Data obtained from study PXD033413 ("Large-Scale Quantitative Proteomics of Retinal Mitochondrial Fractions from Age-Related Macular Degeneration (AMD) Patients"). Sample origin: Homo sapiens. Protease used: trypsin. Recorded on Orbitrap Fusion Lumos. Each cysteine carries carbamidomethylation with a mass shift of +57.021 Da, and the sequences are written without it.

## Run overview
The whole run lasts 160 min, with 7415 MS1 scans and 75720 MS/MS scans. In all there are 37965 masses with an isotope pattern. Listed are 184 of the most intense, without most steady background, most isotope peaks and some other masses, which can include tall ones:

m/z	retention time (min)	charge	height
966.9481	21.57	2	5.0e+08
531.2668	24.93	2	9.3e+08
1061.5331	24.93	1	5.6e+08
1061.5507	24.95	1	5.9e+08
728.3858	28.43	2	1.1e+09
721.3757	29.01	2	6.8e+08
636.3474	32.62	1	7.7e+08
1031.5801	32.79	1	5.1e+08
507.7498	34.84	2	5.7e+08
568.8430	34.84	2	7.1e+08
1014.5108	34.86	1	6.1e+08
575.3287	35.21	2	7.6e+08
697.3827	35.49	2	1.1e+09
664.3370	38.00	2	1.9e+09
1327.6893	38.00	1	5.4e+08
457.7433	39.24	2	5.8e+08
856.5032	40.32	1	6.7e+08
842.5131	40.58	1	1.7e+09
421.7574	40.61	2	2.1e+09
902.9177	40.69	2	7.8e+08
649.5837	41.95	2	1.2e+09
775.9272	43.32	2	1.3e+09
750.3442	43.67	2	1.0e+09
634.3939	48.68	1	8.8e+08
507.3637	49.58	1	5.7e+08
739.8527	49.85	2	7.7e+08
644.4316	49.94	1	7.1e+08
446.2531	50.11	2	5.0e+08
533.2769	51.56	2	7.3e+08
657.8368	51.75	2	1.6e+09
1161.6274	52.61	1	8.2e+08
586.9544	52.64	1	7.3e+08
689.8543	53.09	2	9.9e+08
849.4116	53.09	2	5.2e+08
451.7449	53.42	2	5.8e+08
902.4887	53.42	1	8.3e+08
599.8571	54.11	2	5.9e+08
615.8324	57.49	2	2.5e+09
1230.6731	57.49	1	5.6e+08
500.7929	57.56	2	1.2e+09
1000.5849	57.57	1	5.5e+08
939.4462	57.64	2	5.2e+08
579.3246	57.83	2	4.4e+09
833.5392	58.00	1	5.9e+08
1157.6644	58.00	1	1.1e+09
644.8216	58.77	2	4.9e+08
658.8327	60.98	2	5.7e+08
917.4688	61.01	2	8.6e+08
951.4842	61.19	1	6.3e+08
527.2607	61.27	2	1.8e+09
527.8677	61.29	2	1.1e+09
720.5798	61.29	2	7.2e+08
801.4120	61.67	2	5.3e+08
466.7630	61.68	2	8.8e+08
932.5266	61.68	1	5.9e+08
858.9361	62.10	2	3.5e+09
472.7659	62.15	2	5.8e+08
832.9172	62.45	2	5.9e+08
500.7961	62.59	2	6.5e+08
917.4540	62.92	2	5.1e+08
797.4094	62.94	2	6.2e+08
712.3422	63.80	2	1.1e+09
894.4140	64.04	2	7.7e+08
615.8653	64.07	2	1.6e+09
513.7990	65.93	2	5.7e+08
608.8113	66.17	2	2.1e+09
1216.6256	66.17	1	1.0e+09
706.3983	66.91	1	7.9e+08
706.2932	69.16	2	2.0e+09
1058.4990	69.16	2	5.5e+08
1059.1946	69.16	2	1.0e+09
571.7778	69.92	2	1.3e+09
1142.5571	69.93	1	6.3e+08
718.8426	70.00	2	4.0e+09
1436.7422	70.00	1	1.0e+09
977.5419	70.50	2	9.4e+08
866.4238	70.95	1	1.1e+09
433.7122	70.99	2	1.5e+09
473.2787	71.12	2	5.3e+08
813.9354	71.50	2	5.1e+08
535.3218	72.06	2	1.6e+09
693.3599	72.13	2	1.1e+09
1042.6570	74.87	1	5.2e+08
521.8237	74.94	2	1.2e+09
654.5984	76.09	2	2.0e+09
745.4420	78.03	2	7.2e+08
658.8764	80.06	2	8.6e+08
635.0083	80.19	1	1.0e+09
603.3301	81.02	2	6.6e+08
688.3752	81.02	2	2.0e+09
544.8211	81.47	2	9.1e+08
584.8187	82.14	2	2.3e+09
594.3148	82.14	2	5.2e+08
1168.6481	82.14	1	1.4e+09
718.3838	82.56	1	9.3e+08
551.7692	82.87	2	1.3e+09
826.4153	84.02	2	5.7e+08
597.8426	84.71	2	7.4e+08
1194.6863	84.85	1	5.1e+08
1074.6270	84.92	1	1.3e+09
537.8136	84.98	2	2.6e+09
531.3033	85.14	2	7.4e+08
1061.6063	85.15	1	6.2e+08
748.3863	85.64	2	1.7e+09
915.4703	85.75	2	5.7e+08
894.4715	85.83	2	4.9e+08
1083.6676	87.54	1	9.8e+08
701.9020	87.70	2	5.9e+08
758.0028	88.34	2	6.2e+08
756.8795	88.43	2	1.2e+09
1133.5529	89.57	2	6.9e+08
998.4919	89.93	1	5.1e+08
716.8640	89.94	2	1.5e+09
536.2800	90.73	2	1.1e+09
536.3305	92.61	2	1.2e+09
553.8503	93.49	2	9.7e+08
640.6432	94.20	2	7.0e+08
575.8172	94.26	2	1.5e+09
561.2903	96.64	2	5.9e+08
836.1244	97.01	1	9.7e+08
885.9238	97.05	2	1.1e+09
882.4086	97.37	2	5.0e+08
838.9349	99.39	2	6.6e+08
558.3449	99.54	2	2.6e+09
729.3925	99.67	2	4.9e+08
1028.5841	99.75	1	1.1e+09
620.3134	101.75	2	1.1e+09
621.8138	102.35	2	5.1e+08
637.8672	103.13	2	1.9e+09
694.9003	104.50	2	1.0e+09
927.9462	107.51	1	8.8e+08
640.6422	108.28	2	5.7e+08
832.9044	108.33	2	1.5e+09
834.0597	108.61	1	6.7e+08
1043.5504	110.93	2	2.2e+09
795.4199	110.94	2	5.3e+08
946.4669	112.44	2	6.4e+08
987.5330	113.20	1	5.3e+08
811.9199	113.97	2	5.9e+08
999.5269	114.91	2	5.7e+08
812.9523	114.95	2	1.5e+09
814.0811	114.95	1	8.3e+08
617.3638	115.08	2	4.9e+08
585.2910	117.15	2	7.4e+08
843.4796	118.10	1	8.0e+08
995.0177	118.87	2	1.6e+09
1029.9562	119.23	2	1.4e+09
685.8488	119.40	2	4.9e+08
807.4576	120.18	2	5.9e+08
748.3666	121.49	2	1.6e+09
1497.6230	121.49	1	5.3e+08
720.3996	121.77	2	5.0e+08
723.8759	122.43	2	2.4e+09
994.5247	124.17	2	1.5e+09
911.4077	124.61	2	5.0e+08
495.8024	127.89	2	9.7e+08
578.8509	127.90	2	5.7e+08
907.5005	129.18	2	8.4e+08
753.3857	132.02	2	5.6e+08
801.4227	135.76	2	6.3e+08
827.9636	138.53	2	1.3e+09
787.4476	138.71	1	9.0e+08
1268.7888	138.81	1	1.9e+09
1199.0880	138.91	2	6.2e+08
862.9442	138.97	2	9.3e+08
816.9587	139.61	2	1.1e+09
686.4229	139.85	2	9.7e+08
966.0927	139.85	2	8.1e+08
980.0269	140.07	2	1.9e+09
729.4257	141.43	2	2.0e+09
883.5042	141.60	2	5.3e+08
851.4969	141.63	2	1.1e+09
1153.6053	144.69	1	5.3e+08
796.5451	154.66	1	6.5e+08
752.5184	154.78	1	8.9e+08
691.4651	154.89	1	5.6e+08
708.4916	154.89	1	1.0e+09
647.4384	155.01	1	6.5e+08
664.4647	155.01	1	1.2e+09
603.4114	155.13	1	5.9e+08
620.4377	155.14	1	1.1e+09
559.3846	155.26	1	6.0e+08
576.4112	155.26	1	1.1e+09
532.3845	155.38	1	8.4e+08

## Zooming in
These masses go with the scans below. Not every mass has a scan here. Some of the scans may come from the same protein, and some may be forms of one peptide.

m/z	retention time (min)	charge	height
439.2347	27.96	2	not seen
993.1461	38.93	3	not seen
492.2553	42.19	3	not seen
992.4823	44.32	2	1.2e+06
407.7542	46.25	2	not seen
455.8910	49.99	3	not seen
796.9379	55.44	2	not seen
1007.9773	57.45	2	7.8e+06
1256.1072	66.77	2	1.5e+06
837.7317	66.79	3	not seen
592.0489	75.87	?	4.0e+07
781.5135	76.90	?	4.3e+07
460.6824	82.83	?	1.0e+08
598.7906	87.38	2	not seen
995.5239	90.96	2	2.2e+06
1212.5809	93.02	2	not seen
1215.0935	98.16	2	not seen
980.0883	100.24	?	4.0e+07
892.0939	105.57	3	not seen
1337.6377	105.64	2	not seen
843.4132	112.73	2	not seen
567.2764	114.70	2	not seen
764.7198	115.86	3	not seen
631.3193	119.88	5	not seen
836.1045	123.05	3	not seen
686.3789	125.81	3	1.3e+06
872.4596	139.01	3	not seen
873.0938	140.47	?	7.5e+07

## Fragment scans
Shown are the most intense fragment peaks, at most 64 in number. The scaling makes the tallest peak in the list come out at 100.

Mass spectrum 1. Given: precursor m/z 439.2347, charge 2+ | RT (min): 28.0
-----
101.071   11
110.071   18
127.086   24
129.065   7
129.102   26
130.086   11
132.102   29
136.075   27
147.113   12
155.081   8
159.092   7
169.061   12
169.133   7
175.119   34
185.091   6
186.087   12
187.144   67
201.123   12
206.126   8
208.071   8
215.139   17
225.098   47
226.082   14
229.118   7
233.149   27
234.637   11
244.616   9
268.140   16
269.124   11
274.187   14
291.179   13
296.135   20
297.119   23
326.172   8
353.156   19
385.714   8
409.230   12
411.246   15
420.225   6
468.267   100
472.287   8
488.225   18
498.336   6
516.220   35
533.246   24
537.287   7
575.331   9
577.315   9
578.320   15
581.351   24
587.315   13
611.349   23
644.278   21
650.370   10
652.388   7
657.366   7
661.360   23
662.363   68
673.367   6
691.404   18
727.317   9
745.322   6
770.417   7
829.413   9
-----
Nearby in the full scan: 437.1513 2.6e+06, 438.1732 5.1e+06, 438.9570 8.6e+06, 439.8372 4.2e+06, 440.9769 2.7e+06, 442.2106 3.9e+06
What it could be:
- (pyro)-QNALGHVR, confident
Source protein: 1-acyl-sn-glycerol-3-phosphate acyltransferase epsilon (AGPAT5, Q9NUQ2)
Fragment ions:
468.27,y4
175.12,y1
581.35,y5
297.12,b3
110.07,imm H
411.25,y3
274.19,y2
226.08,b2
291.18,y5^2
234.64,y4^2
269.12,a3
101.07,imm Q
208.07,b2-18
652.39,y6

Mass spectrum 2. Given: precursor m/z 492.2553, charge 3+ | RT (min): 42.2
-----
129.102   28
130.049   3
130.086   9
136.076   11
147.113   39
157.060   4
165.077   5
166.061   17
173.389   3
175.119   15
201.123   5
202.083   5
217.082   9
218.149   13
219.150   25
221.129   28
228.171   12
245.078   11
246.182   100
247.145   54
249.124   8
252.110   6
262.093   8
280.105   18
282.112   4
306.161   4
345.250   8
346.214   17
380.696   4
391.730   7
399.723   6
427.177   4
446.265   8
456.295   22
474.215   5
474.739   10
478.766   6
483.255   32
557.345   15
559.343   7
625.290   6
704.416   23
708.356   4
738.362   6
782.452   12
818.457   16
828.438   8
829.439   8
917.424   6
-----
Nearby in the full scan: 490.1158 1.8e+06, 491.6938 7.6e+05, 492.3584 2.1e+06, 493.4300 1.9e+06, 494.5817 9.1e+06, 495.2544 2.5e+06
What it could be: no peptide assigned

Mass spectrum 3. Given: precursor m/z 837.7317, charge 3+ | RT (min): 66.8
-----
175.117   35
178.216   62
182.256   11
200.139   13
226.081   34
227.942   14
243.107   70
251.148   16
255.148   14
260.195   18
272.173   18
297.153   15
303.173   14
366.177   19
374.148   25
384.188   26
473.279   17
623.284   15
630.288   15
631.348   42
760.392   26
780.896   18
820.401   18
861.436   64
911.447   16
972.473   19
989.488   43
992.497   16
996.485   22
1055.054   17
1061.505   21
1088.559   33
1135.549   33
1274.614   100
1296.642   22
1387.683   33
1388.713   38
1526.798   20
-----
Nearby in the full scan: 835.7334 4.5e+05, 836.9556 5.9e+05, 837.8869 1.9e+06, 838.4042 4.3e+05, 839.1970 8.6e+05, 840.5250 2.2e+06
What it could be:
- NQMQEQLDHLGEVQTESAGIQR, confident
Source protein: Pleckstrin homology domain-containing family A member 5 (PLEKHA5, Q9HAU0)
Fragment ions:
1274.61,y12
243.11,b2
861.44,y8
989.49,y9
631.35,y6
175.12,y1
226.08,b2-17
1088.56,y10
760.39,y7
374.15,b3
996.49,y18-18^2
972.47,y9-17
366.18,internal LDH
820.40,y15^2
473.28,y4
251.15,internal HL
303.17,y2

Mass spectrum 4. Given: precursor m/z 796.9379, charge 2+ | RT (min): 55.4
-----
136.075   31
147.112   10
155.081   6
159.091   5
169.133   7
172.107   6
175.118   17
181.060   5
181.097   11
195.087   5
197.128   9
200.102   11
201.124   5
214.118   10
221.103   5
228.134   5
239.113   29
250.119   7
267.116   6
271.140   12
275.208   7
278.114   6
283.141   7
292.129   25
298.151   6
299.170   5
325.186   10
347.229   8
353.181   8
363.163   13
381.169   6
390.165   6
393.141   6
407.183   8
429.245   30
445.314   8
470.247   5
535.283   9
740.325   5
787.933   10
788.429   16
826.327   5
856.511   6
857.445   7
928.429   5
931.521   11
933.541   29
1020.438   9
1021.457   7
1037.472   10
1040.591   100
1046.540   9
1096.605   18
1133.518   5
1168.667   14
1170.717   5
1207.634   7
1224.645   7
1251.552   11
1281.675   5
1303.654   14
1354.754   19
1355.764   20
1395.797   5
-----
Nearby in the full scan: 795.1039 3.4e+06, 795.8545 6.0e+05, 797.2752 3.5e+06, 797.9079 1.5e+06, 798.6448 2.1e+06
What it could be:
- HTWKPSPLIVMQR, probable
Source protein: Mitochondrial fission regulator 1-like (MTFR1L, Q9H019)
Fragment ions:
1040.59,y9
239.11,b2
1355.76,y11 M+1
1354.75,y11
175.12,y1
788.43,prec-17^2
1168.67,y10
787.93,prec-18^2
535.28,b4-18
407.18,b3-18
856.51,y7
159.09,imm W
221.10,b2-18
Likely also present: YQAWDASQGQLVTK, 2+, precursor 797.89. Ions: y1 147.11, b2 292.13, y3 347.23, b3 363.16, y9 931.52, y10 1046.54, y12 1303.65

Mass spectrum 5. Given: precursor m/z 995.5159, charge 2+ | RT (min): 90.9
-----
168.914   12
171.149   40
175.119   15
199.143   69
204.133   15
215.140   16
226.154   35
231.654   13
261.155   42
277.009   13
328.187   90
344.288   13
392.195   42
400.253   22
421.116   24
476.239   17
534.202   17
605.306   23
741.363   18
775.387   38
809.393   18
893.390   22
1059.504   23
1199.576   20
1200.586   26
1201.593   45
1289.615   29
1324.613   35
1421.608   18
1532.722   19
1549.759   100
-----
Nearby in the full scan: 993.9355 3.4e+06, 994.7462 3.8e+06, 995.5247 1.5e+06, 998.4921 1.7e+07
What it could be:
- VVELPKTDEGLGFNVMGGK, confident
Source protein: Protein lin-7 homolog A (LIN7A, O14910)
Fragment ions:
1549.76,y15
328.19,b3
199.14,b2
261.16,y3
392.20,y4
171.15,a2
775.39,y15^2
226.15,internal PK
1324.61,y13
605.31,y6
1532.72,y15-17
809.39,y8
204.13,y2

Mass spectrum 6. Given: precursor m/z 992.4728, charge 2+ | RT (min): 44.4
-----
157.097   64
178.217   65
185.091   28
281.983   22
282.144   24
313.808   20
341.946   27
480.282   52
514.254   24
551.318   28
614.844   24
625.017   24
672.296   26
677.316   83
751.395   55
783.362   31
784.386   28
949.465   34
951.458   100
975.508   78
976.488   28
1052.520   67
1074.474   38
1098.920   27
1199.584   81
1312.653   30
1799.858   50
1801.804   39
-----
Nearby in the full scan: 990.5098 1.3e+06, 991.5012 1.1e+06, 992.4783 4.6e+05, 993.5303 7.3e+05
What it could be:
- SPPSSSEIFTPAHEENVR, probable
Source protein: Mapk-regulated corepressor-interacting protein 1 (MCRIP1, C9JLW8)
Fragment ions:
951.46,y8
1199.58,y10
1052.52,y9
157.10,a2
1799.86,y16
783.36,y6
1312.65,y11
185.09,b2
672.30,b7
282.14,b3

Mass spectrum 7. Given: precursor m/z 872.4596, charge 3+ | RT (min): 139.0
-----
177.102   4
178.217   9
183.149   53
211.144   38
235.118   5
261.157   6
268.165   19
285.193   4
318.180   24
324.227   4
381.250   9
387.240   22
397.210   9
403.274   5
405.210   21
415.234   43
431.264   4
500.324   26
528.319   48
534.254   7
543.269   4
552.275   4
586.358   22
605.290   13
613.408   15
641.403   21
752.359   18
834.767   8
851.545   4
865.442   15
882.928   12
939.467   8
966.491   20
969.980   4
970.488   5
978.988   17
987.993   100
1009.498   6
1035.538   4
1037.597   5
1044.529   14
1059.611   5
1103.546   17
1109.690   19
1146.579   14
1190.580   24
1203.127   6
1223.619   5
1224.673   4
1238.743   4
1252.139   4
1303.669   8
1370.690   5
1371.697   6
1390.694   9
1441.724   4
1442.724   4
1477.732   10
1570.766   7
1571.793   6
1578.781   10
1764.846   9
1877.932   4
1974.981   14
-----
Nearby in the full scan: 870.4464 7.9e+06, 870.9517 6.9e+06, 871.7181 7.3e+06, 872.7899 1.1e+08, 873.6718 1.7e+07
What it could be:
- IPIGFIPLGETSSLSHTLFAESGNK, confident
Source protein: Acylglycerol kinase, mitochondrial (AGK, Q53H12)
Fragment ions:
987.99,y19^2
183.15,a2
528.32,b5
415.23,internal PIGF
211.14,b2
500.32,a5
1190.58,y11
318.18,y3
405.21,y4
641.40,b6
966.49,y9
268.17,internal PIG
752.36,y7
1103.55,y10
978.99,y19-18^2
865.44,y8
613.41,a6
1044.53,y20^2
1974.98,y19
1146.58,y22^2
605.29,y6
882.93,y17^2
1578.78,y15
1477.73,y14
397.21,internal PLGE
1390.69,y13
1764.85,y17
381.25,b4
834.77,y24^3
939.47,y18^2
1303.67,y12
534.25,y5
261.16,y2
1203.13,y23^2
1037.60,b10
552.28,y10^2
543.27,y10-18^2
324.23,b3
431.26,internal IGFI
851.55,b8
1877.93,y18
1035.54,y20-18^2

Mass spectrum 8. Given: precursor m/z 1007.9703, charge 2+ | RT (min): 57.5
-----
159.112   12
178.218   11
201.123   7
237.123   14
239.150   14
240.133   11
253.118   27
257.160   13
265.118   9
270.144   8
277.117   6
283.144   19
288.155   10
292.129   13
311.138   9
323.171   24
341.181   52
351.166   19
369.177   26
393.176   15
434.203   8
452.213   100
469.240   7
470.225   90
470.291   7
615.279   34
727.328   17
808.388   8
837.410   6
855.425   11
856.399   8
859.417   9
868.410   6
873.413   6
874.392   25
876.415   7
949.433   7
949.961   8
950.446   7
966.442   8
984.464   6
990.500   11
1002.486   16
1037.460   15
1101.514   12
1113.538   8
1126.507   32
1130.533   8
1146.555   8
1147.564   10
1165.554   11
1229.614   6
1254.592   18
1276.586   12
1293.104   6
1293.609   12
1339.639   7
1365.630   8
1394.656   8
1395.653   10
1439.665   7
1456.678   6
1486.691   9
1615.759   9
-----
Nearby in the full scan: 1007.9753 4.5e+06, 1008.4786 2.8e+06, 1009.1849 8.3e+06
What it could be:
- (pyro)-QASVTYQKPDKQEEFYA, confident
Source protein: Syndecan-3 (SDC3, O75056)
Fragment ions:
452.21,b5-18
470.23,b5
341.18,a4
615.28,b6-18
1126.51,y9
253.12,y2
369.18,b4
283.14,internal FY-28
351.17,b4-18
1254.59,y10
727.33,internal PDKQEE
393.18,internal TYQ
237.12,internal TY-28
292.13,internal YQ
257.16,internal QK
1101.51,b10
288.16,internal SVT
1615.76,b14
311.14,internal FY
265.12,internal TY
1486.69,b13
270.14,internal SVT-18
1365.63,y11-17
808.39,b14^2
1339.64,b12-18
201.12,internal VT
469.24,internal QKPD
277.12,internal EF
873.41,y14^2
1229.61,b11

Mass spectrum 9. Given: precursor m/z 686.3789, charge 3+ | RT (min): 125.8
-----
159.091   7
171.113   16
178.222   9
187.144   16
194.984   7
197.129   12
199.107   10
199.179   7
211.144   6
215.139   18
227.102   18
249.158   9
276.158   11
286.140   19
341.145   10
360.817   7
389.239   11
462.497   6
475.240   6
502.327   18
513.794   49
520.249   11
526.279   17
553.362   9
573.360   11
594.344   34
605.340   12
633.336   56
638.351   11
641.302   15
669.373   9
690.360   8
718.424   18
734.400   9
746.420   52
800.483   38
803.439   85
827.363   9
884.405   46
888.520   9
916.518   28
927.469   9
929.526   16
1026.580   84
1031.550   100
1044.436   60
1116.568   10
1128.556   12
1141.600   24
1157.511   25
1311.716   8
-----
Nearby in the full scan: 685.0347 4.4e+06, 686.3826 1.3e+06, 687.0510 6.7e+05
What it could be:
- AREYLIGLDPENLALLEK, confident
Source protein: Peroxisomal carnitine O-octanoyltransferase (CROT, Q9UKG9)
Fragment ions:
1031.55,b9
803.44,b7
1026.58,y9
633.34,b5
746.42,b6
513.79,y9^2
800.48,y7
916.52,b8
1141.60,y10
286.14,internal GLD
502.33,y4
227.10,internal PE
718.42,a6
171.11,internal IG
929.53,y8
605.34,a5
638.35,internal PENLAL
276.16,y2
389.24,y3
520.25,b4
573.36,y5
341.15,internal PEN
199.11,internal PE-28
1311.72,y12
Likely also present: LTICGWDFGFR, 2+, precursor 686.33. Ions: b2 215.14, y4 526.28, y5 641.30, y7 884.41, y8 1044.44, y9 1157.51

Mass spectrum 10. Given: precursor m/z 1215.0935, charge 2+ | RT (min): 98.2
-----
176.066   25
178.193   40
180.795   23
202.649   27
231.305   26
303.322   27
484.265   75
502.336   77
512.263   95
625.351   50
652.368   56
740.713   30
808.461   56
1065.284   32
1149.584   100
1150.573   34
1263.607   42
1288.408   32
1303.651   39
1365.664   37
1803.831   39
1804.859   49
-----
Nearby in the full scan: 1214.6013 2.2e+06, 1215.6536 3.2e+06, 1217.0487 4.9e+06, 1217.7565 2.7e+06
What it could be:
- FINHIFEYTNPEDGVTYQIK isolated at M+1, probable
Source protein: Peroxisomal coenzyme A diphosphatase NUDT7 (NUDT7, P0C024)
Fragment ions:
1149.58,y10
512.26,b4
484.27,a4
808.46,y7
652.37,y5
625.35,b5
1263.61,y11
1803.83,y15

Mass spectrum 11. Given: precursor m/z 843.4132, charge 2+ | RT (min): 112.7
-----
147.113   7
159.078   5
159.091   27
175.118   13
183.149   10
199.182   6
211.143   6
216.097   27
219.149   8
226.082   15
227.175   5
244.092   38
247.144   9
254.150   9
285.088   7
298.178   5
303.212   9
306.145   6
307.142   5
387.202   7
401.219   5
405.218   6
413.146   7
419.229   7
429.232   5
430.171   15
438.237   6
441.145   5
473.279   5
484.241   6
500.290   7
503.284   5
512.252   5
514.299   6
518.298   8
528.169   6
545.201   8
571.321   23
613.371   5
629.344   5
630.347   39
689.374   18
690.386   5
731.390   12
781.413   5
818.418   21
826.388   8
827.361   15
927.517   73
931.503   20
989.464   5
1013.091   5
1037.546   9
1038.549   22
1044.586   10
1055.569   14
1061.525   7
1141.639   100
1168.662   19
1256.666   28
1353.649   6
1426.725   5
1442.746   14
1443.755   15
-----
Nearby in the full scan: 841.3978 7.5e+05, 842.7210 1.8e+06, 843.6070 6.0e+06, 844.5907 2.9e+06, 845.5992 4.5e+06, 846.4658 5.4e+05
What it could be:
- NEWDPIIEWAEKR, confident
Source protein: ATP synthase mitochondrial F1 complex assembly factor 2 (ATPAF2, Q8N5M1)
Fragment ions:
1141.64,y9
244.09,b2
1256.67,y10
159.09,imm W
216.10,a2
571.32,y9^2
818.42,y6
931.50,y7
689.37,y5
1443.76,y11 M+1
226.08,b2-18
430.17,b3
1442.75,y11
175.12,y1
1044.59,y8
183.15,internal PI-28
303.21,y2
545.20,b4
413.15,b3-17
211.14,internal PI
528.17,b4-17
199.18,internal II-28
227.18,internal II
512.25,internal WDPI
Likely also present: VFGTLLQPVTPSLADK, 2+, precursor 843.47. Ions: y1 147.11, b2 247.14, b5 518.30, y6 630.35, y7 731.39, y9 927.52, y10 1055.57, y11 1168.66

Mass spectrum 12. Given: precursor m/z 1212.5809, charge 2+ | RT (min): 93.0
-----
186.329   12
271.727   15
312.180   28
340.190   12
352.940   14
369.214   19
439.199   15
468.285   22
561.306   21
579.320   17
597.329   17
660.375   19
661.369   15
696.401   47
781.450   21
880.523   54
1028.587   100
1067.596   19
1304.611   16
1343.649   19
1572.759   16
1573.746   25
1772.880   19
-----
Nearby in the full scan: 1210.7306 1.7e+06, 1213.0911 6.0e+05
What it could be:
- FYQNVSITQGEGGFEINLDHR, probable
Source protein: ATP synthase mitochondrial F1 complex assembly factor 2 (ATPAF2, Q8N5M1)
Fragment ions:
312.18,y2
1772.88,y16
1343.65,y12
1572.76,y14
439.20,b3

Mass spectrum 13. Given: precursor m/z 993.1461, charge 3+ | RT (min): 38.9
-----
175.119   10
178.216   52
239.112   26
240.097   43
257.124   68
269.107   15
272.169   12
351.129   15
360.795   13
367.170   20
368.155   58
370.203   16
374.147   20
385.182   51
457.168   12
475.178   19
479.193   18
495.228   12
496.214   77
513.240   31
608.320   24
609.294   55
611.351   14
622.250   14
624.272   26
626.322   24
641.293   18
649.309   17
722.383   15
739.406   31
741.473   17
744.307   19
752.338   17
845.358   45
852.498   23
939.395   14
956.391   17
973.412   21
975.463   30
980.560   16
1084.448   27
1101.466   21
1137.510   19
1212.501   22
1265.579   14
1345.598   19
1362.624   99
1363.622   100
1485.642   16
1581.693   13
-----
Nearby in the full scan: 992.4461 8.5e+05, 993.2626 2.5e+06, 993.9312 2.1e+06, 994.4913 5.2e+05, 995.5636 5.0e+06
What it could be:
- QQQQLLIQQQQQQQQQQTQQNHMS, confident
Source protein: Protein lin-7 homolog A (LIN7A, O14910)
Fragment ions:
496.21,b4-17
257.12,b2
368.16,b3-17
609.29,b5-17
385.18,b3
845.36,y7
240.10,b2-17
513.24,b4
739.41,b6
1084.45,y9-17
239.11,b2-18
608.32,b5-18
626.32,b5
852.50,b7
1212.50,y10-17
973.41,y8
1101.47,y9
367.17,b3-18
374.15,y3
744.31,y6
956.39,y8-17
1485.64,y12
269.11,internal HM
722.38,b6-17
495.23,b4-18

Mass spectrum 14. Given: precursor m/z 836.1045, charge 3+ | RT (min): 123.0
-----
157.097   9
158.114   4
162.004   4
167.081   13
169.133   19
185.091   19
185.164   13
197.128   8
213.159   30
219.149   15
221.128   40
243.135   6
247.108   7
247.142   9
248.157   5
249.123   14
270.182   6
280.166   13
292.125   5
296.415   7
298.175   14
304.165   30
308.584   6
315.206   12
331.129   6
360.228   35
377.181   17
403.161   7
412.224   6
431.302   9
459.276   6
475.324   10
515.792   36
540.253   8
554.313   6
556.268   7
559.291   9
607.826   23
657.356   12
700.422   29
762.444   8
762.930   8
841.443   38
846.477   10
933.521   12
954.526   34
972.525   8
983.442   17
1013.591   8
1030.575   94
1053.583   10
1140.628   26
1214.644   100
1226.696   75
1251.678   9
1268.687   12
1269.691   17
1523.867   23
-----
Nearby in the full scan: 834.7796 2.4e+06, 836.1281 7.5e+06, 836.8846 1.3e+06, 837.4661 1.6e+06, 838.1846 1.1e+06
What it could be:
- TFQYQDSLPSLPVPSLEESLKK, probable
Source protein: Peroxisomal carnitine O-octanoyltransferase (CROT, Q9UKG9)
Fragment ions:
1030.58,y9
1226.70,y11
221.13,a2
515.79,y9^2
1523.87,y14
983.44,b8
377.18,b3
249.12,b2
298.18,internal SLP
280.17,internal SLP-18
933.52,y8
475.32,y4
762.44,y14^2

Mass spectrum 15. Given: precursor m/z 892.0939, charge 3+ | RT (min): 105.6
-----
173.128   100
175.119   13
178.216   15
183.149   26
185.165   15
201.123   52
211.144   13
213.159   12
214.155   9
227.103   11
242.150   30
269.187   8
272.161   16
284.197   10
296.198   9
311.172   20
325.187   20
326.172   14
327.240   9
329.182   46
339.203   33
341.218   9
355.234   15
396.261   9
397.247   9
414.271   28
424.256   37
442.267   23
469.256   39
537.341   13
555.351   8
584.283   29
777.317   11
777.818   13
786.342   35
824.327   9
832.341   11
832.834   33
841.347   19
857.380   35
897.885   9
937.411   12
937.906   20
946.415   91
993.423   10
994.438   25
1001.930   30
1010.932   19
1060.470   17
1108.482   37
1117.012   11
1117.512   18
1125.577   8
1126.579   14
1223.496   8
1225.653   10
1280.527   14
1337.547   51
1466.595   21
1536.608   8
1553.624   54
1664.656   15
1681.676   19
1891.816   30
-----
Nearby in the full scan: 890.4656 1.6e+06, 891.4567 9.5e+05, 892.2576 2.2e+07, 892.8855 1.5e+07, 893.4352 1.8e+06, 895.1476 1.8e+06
What it could be:
- TVAGIIVEPIQSEGGDNHASDDFFR, confident
Source protein: 4-aminobutyrate aminotransferase, mitochondrial (ABAT, P80404)
Fragment ions:
173.13,a2
946.42,y17^2
1553.62,y14
201.12,b2
1337.55,y12
329.18,b4
469.26,y3
424.26,b5-18
1108.48,y9
786.34,y6
857.38,y7
339.20,internal PIQ
832.83,y15-17^2
242.15,internal IQ
1001.93,y18-18^2
1891.82,y17
584.28,y4
414.27,a5
183.15,internal PI-28
994.44,y8
442.27,b5
1466.60,y13
937.91,y17-17^2
311.17,b4-18
841.35,y15^2
1010.93,y18^2
1681.68,y15
1117.51,y20^2 M+1
1060.47,y19^2
272.16,b3
355.23,internal AGII
185.17,internal IV-28
1664.66,y15-17
326.17,internal VEP
1280.53,y11
175.12,y1
211.14,internal PI
537.34,b6-18
777.82,y14^2 M+1
213.16,internal IV
937.41,y17-18^2
777.32,y14^2
227.10,internal EP
1117.01,y20^2
832.34,y15-18^2
284.20,internal GII
897.89,y16^2
341.22,internal VAGI
214.16,internal IQ-28
1536.61,y14-17
555.35,b6

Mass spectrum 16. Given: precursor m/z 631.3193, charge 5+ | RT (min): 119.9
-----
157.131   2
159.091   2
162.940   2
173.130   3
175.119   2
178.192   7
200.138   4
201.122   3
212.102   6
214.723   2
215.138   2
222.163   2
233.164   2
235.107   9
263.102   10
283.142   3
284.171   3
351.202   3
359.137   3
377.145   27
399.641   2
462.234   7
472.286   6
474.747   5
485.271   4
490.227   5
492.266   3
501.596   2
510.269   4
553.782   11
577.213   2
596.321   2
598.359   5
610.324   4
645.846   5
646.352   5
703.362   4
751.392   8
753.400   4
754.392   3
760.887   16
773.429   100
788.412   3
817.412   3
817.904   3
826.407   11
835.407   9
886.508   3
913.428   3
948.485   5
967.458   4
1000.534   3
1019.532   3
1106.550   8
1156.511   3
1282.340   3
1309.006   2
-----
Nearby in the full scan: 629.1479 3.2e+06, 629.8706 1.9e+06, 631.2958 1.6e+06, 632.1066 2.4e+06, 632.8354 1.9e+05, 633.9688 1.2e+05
What it could be:
- KVADALTNAVAHVDDMPNALSALS(fo)DLHAHK, possible
Source protein: Hemoglobin subunit alpha (HBA1, P69905) (or a close relative), if the peptide is right
Fragment ions:
760.89,b15^2
826.41,b16^2
553.78,y10^2
835.41,y7
1106.55,y10
751.39,y14^2
598.36,b6
646.35,y12^2 M+1
645.85,y12^2
948.49,y8
474.75,y8^2
485.27,b5
703.36,b14^2
967.46,b19^2
510.27,y9^2
610.32,y11^2
1019.53,y9
817.90,b16-17^2
492.27,y4
284.17,y2
817.41,b16-18^2
283.14,internal PNA
596.32,b12^2

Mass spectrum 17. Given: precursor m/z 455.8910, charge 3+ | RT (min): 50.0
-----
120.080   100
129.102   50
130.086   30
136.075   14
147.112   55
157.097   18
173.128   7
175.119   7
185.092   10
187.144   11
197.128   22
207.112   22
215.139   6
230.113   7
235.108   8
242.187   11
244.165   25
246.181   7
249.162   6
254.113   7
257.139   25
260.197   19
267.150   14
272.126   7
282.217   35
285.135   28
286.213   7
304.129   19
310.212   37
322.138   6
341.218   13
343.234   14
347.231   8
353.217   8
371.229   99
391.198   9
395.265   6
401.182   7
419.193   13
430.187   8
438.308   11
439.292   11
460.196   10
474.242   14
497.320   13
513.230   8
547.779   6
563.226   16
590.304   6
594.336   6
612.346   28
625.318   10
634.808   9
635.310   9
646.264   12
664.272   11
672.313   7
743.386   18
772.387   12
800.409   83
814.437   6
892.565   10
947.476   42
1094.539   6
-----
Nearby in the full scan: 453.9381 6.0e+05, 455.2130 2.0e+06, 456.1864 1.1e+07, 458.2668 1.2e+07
What it could be: unassigned

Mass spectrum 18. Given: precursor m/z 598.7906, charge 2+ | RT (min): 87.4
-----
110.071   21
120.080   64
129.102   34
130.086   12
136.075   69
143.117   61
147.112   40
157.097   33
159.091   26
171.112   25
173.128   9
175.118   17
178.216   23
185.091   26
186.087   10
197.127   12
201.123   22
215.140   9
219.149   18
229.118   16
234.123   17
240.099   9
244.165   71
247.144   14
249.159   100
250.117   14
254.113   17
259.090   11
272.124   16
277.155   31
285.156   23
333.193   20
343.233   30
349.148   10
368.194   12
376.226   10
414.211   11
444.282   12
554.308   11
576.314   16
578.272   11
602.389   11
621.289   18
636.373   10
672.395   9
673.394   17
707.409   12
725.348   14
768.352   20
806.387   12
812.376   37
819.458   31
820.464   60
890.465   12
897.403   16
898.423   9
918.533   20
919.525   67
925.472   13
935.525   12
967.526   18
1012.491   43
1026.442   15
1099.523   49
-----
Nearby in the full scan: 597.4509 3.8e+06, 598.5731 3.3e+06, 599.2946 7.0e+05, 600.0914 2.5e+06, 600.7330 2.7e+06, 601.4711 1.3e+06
What it could be:
- PSSLSFNMWK, confident
Source protein: Scavenger receptor class B member 1 (SCARB1, Q8WTV0)
Fragment ions:
120.08,imm F
1099.52,y9
1012.49,y8
147.11,y1
812.38,y6
129.10,y1-18
157.10,a2
159.09,imm W
185.09,b2
333.19,y2
254.11,b3-18
272.12,b3
725.35,y5
130.09,y1-17
578.27,y4
349.15,internal SFN

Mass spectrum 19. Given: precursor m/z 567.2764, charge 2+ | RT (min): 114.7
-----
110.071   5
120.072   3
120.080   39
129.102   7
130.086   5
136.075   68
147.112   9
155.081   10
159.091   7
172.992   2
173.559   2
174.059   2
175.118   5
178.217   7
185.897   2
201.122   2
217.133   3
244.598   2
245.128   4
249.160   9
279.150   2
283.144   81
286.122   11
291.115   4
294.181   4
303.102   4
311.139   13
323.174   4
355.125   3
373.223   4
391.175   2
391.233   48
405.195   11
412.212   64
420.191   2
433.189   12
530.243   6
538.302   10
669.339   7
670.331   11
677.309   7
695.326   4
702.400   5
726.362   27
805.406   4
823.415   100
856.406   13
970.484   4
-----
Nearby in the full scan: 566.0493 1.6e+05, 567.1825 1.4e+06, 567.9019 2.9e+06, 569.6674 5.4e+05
What it could be:
- YFPGMFPFK, confident
Source protein: Scavenger receptor class B member 1 (SCARB1, Q8WTV0)
Fragment ions:
823.42,y7
283.14,a2
136.08,imm Y
412.21,y7^2
391.23,y3
120.08,imm F
726.36,y6
311.14,b2
433.19,internal FPGM
286.12,internal PGM
538.30,y4
155.08,internal PG
147.11,y1
669.34,y5
129.10,y1-18
677.31,internal PGMFPF
530.24,internal PGMFP
130.09,y1-17
245.13,internal FP
373.22,y3-18
970.48,y8
294.18,y2
217.13,internal FP-28

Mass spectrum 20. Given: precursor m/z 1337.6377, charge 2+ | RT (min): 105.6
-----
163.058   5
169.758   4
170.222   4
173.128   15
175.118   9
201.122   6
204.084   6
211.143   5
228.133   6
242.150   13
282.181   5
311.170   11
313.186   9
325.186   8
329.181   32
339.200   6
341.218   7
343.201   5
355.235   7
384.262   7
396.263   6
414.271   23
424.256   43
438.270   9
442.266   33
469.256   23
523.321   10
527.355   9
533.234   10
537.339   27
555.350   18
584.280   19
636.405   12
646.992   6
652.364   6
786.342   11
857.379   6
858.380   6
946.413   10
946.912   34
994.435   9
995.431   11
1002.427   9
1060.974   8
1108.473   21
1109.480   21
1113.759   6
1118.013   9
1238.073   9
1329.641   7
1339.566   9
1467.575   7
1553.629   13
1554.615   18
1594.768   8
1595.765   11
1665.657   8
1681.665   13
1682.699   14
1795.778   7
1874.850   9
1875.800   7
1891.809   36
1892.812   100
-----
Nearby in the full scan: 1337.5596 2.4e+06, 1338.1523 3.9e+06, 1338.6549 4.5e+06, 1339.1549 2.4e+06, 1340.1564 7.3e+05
Same neutral mass as scan 15, in a different charge state and at about the same time. The peaks in common include that scan's y6, y7, y8, y9, y14, y15, y17 and y17^2.
What it could be:
- TVAGIIVEPIQSEGGDNHASDDFFR, confident
Source protein: 4-aminobutyrate aminotransferase, mitochondrial (ABAT, P80404)
Fragment ions:
424.26,b5-18
1891.81,y17
442.27,b5
329.18,b4
537.34,b6-18
469.26,y3
414.27,a5
1109.48,y9 M+1
1108.47,y9
584.28,y4
555.35,b6
173.13,a2
242.15,internal IQ
1553.63,y14
1681.67,y15
636.41,b7-18
311.17,b4-18
786.34,y6
946.41,y17^2
175.12,y1
1002.43,y18-17^2
527.36,a6
994.44,y8
341.22,internal VAGI
355.24,internal AGII
228.13,internal VAG
858.38,y7 M+1
201.12,b2
857.38,y7
339.20,internal PIQ
211.14,internal PI

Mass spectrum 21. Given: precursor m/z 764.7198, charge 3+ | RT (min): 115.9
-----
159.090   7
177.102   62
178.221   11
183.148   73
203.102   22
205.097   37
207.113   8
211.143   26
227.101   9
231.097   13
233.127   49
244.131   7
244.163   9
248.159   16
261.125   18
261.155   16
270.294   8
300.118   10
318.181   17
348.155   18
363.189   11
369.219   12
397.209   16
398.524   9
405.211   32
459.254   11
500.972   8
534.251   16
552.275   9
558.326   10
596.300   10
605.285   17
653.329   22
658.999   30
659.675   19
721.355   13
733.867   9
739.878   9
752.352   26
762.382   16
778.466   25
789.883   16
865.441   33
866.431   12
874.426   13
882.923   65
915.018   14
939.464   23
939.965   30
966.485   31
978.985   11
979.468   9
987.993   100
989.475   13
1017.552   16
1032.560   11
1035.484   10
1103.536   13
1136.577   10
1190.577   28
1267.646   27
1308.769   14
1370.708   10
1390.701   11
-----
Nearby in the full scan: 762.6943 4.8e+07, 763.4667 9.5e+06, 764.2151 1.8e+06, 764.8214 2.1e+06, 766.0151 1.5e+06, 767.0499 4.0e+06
Relative to scan 7, the neutral mass is about 323.22 Da lighter. The peaks in common include scan 7's y8, y9, y10, y10^2, y11, y13, y17^2 and y18^2. Moved by the same mass: scan 7's b5 to 205.10 (b2 here), b6 to 318.18 (b3 here).
What it could be:
- GFIPLGETSSLSHTLFAESGNK, confident
Source protein: Acylglycerol kinase, mitochondrial (AGK, Q53H12)
Fragment ions:
987.99,b19^2
183.15,internal IP-28
882.92,y17^2
177.10,a2
205.10,b2
865.44,y8
405.21,y4
966.49,y9
939.97,y18^2 M+1
659.00,y19^3
1190.58,y11
211.14,internal IP
752.35,y7
939.46,y18^2
203.10,internal ET-28
348.16,internal FAE
318.18,b3
605.29,y6
789.88,y15^2
534.25,y5
397.21,internal PLGE
261.16,y2
231.10,internal ET
1103.54,y10
978.99,b19-18^2
1390.70,y13
979.47,y19-17^2
552.28,y10^2
244.13,y2-17

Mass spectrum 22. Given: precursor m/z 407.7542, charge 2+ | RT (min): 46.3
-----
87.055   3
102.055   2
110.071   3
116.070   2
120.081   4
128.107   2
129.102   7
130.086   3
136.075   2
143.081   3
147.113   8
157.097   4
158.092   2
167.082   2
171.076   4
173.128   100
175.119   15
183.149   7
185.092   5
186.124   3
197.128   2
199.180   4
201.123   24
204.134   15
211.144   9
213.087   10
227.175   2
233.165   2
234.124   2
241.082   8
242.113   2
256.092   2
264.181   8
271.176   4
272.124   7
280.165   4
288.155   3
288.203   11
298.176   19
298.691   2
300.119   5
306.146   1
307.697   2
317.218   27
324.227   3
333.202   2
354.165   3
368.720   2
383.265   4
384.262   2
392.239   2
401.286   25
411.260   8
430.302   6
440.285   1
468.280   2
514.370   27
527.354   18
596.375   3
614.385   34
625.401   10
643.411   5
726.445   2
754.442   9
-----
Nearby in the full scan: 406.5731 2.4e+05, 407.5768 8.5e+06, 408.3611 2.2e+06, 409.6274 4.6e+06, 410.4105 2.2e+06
What it could be:
- SLSPIIGK, confident
Source protein: Band 4.1-like protein 1 (EPB41L1, Q9H4G0)
Fragment ions:
173.13,a2
614.39,y6
317.22,y3
201.12,b2
298.18,internal LSP
527.35,y5
204.13,y2
211.14,internal PI
147.11,y1
264.18,y5^2
411.26,internal LSPI
129.10,y1-18
183.15,internal PI-28
430.30,y4
185.09,internal SP
280.17,internal LSP-18
157.10,internal SP-28
199.18,internal II-28
324.23,internal PII
130.09,y1-17
596.38,y6-18
288.16,b3
186.12,y2-18
298.69,y6-18^2
227.18,internal II
167.08,internal SP-18
307.70,y6^2

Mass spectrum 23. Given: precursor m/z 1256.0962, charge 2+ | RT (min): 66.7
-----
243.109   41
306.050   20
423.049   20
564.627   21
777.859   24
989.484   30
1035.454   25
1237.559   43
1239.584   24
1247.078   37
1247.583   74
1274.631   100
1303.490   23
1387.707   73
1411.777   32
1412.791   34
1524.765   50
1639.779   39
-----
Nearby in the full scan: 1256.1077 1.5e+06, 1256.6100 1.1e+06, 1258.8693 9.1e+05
Same neutral mass as scan 3, in a different charge state and at about the same time. Recurring here: scan 3's b2, y9 and y12.
What it could be:
- NQMQEQLDHLGEVQTESAGIQR, probable
Source protein: Pleckstrin homology domain-containing family A member 5 (PLEKHA5, Q9HAU0)
Fragment ions:
1274.63,y12
1247.58,prec-17^2
1387.71,y13
1524.77,y14
1237.56,b10
243.11,b2
1639.78,y15
1247.08,prec-18^2
989.48,y9

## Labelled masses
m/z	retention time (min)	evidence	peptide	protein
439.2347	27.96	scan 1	(pyro)-QNALGHVR	AGPAT5
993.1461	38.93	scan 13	QQQQLLIQQQQQQQQQQTQQNHMS	LIN7A
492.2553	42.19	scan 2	unassigned	-
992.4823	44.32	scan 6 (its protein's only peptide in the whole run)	SPPSSSEIFTPAHEENVR	MCRIP1 (rests on one peptide)
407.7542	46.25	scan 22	SLSPIIGK	EPB41L1
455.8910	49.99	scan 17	unassigned	-
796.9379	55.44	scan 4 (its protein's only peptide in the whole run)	HTWKPSPLIVMQR	MTFR1L (rests on one peptide)
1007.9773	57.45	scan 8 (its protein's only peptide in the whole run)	(pyro)-QASVTYQKPDKQEEFYA	SDC3 (rests on one peptide)
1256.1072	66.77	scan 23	NQMQEQLDHLGEVQTESAGIQR	PLEKHA5
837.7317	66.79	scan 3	NQMQEQLDHLGEVQTESAGIQR	PLEKHA5
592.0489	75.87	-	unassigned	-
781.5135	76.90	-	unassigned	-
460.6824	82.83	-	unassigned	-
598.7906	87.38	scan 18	PSSLSFNMWK	SCARB1
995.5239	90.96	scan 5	VVELPKTDEGLGFNVMGGK	LIN7A
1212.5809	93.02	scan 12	FYQNVSITQGEGGFEINLDHR	ATPAF2
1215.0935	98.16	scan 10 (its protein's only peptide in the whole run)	FINHIFEYTNPEDGVTYQIK isolated at M+1	NUDT7 (rests on one peptide)
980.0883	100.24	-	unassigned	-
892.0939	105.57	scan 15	TVAGIIVEPIQSEGGDNHASDDFFR	ABAT
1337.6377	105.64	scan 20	TVAGIIVEPIQSEGGDNHASDDFFR	ABAT
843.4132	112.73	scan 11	NEWDPIIEWAEKR	ATPAF2
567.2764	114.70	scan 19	YFPGMFPFK	SCARB1
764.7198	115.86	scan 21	GFIPLGETSSLSHTLFAESGNK	AGK
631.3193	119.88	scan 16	KVADALTNAVAHVDDMPNALSALS(fo)DLHAHK (only a guess)	HBA1 (or a close relative), if the peptide is right
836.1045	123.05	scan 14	TFQYQDSLPSLPVPSLEESLKK	CROT
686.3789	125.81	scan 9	AREYLIGLDPENLALLEK	CROT
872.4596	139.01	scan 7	IPIGFIPLGETSSLSHTLFAESGNK	AGK
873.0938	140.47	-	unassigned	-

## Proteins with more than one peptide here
- Scans 5 and 13: 2 peptides of Protein lin-7 homolog A (LIN7A, O14910). These scans cover residues 108-126 and 210-233 of its 233 residues.
- Scans 7 and 21: 2 peptides of Acylglycerol kinase, mitochondrial (AGK, Q53H12). These scans cover residues 147-171 of its 422 residues.
- Scans 9 and 14: 2 peptides of Peroxisomal carnitine O-octanoyltransferase (CROT, Q9UKG9). These scans cover residues 13-34 and 251-268 of its 612 residues.
- Scans 11 and 12: 2 peptides of ATP synthase mitochondrial F1 complex assembly factor 2 (ATPAF2, Q8N5M1). These scans cover residues 49-69 and 156-168 of its 289 residues.
- Scans 18 and 19: 2 peptides of Scavenger receptor class B member 1 (SCARB1, Q8WTV0). These scans cover residues 48-57 and 194-202 of its 552 residues.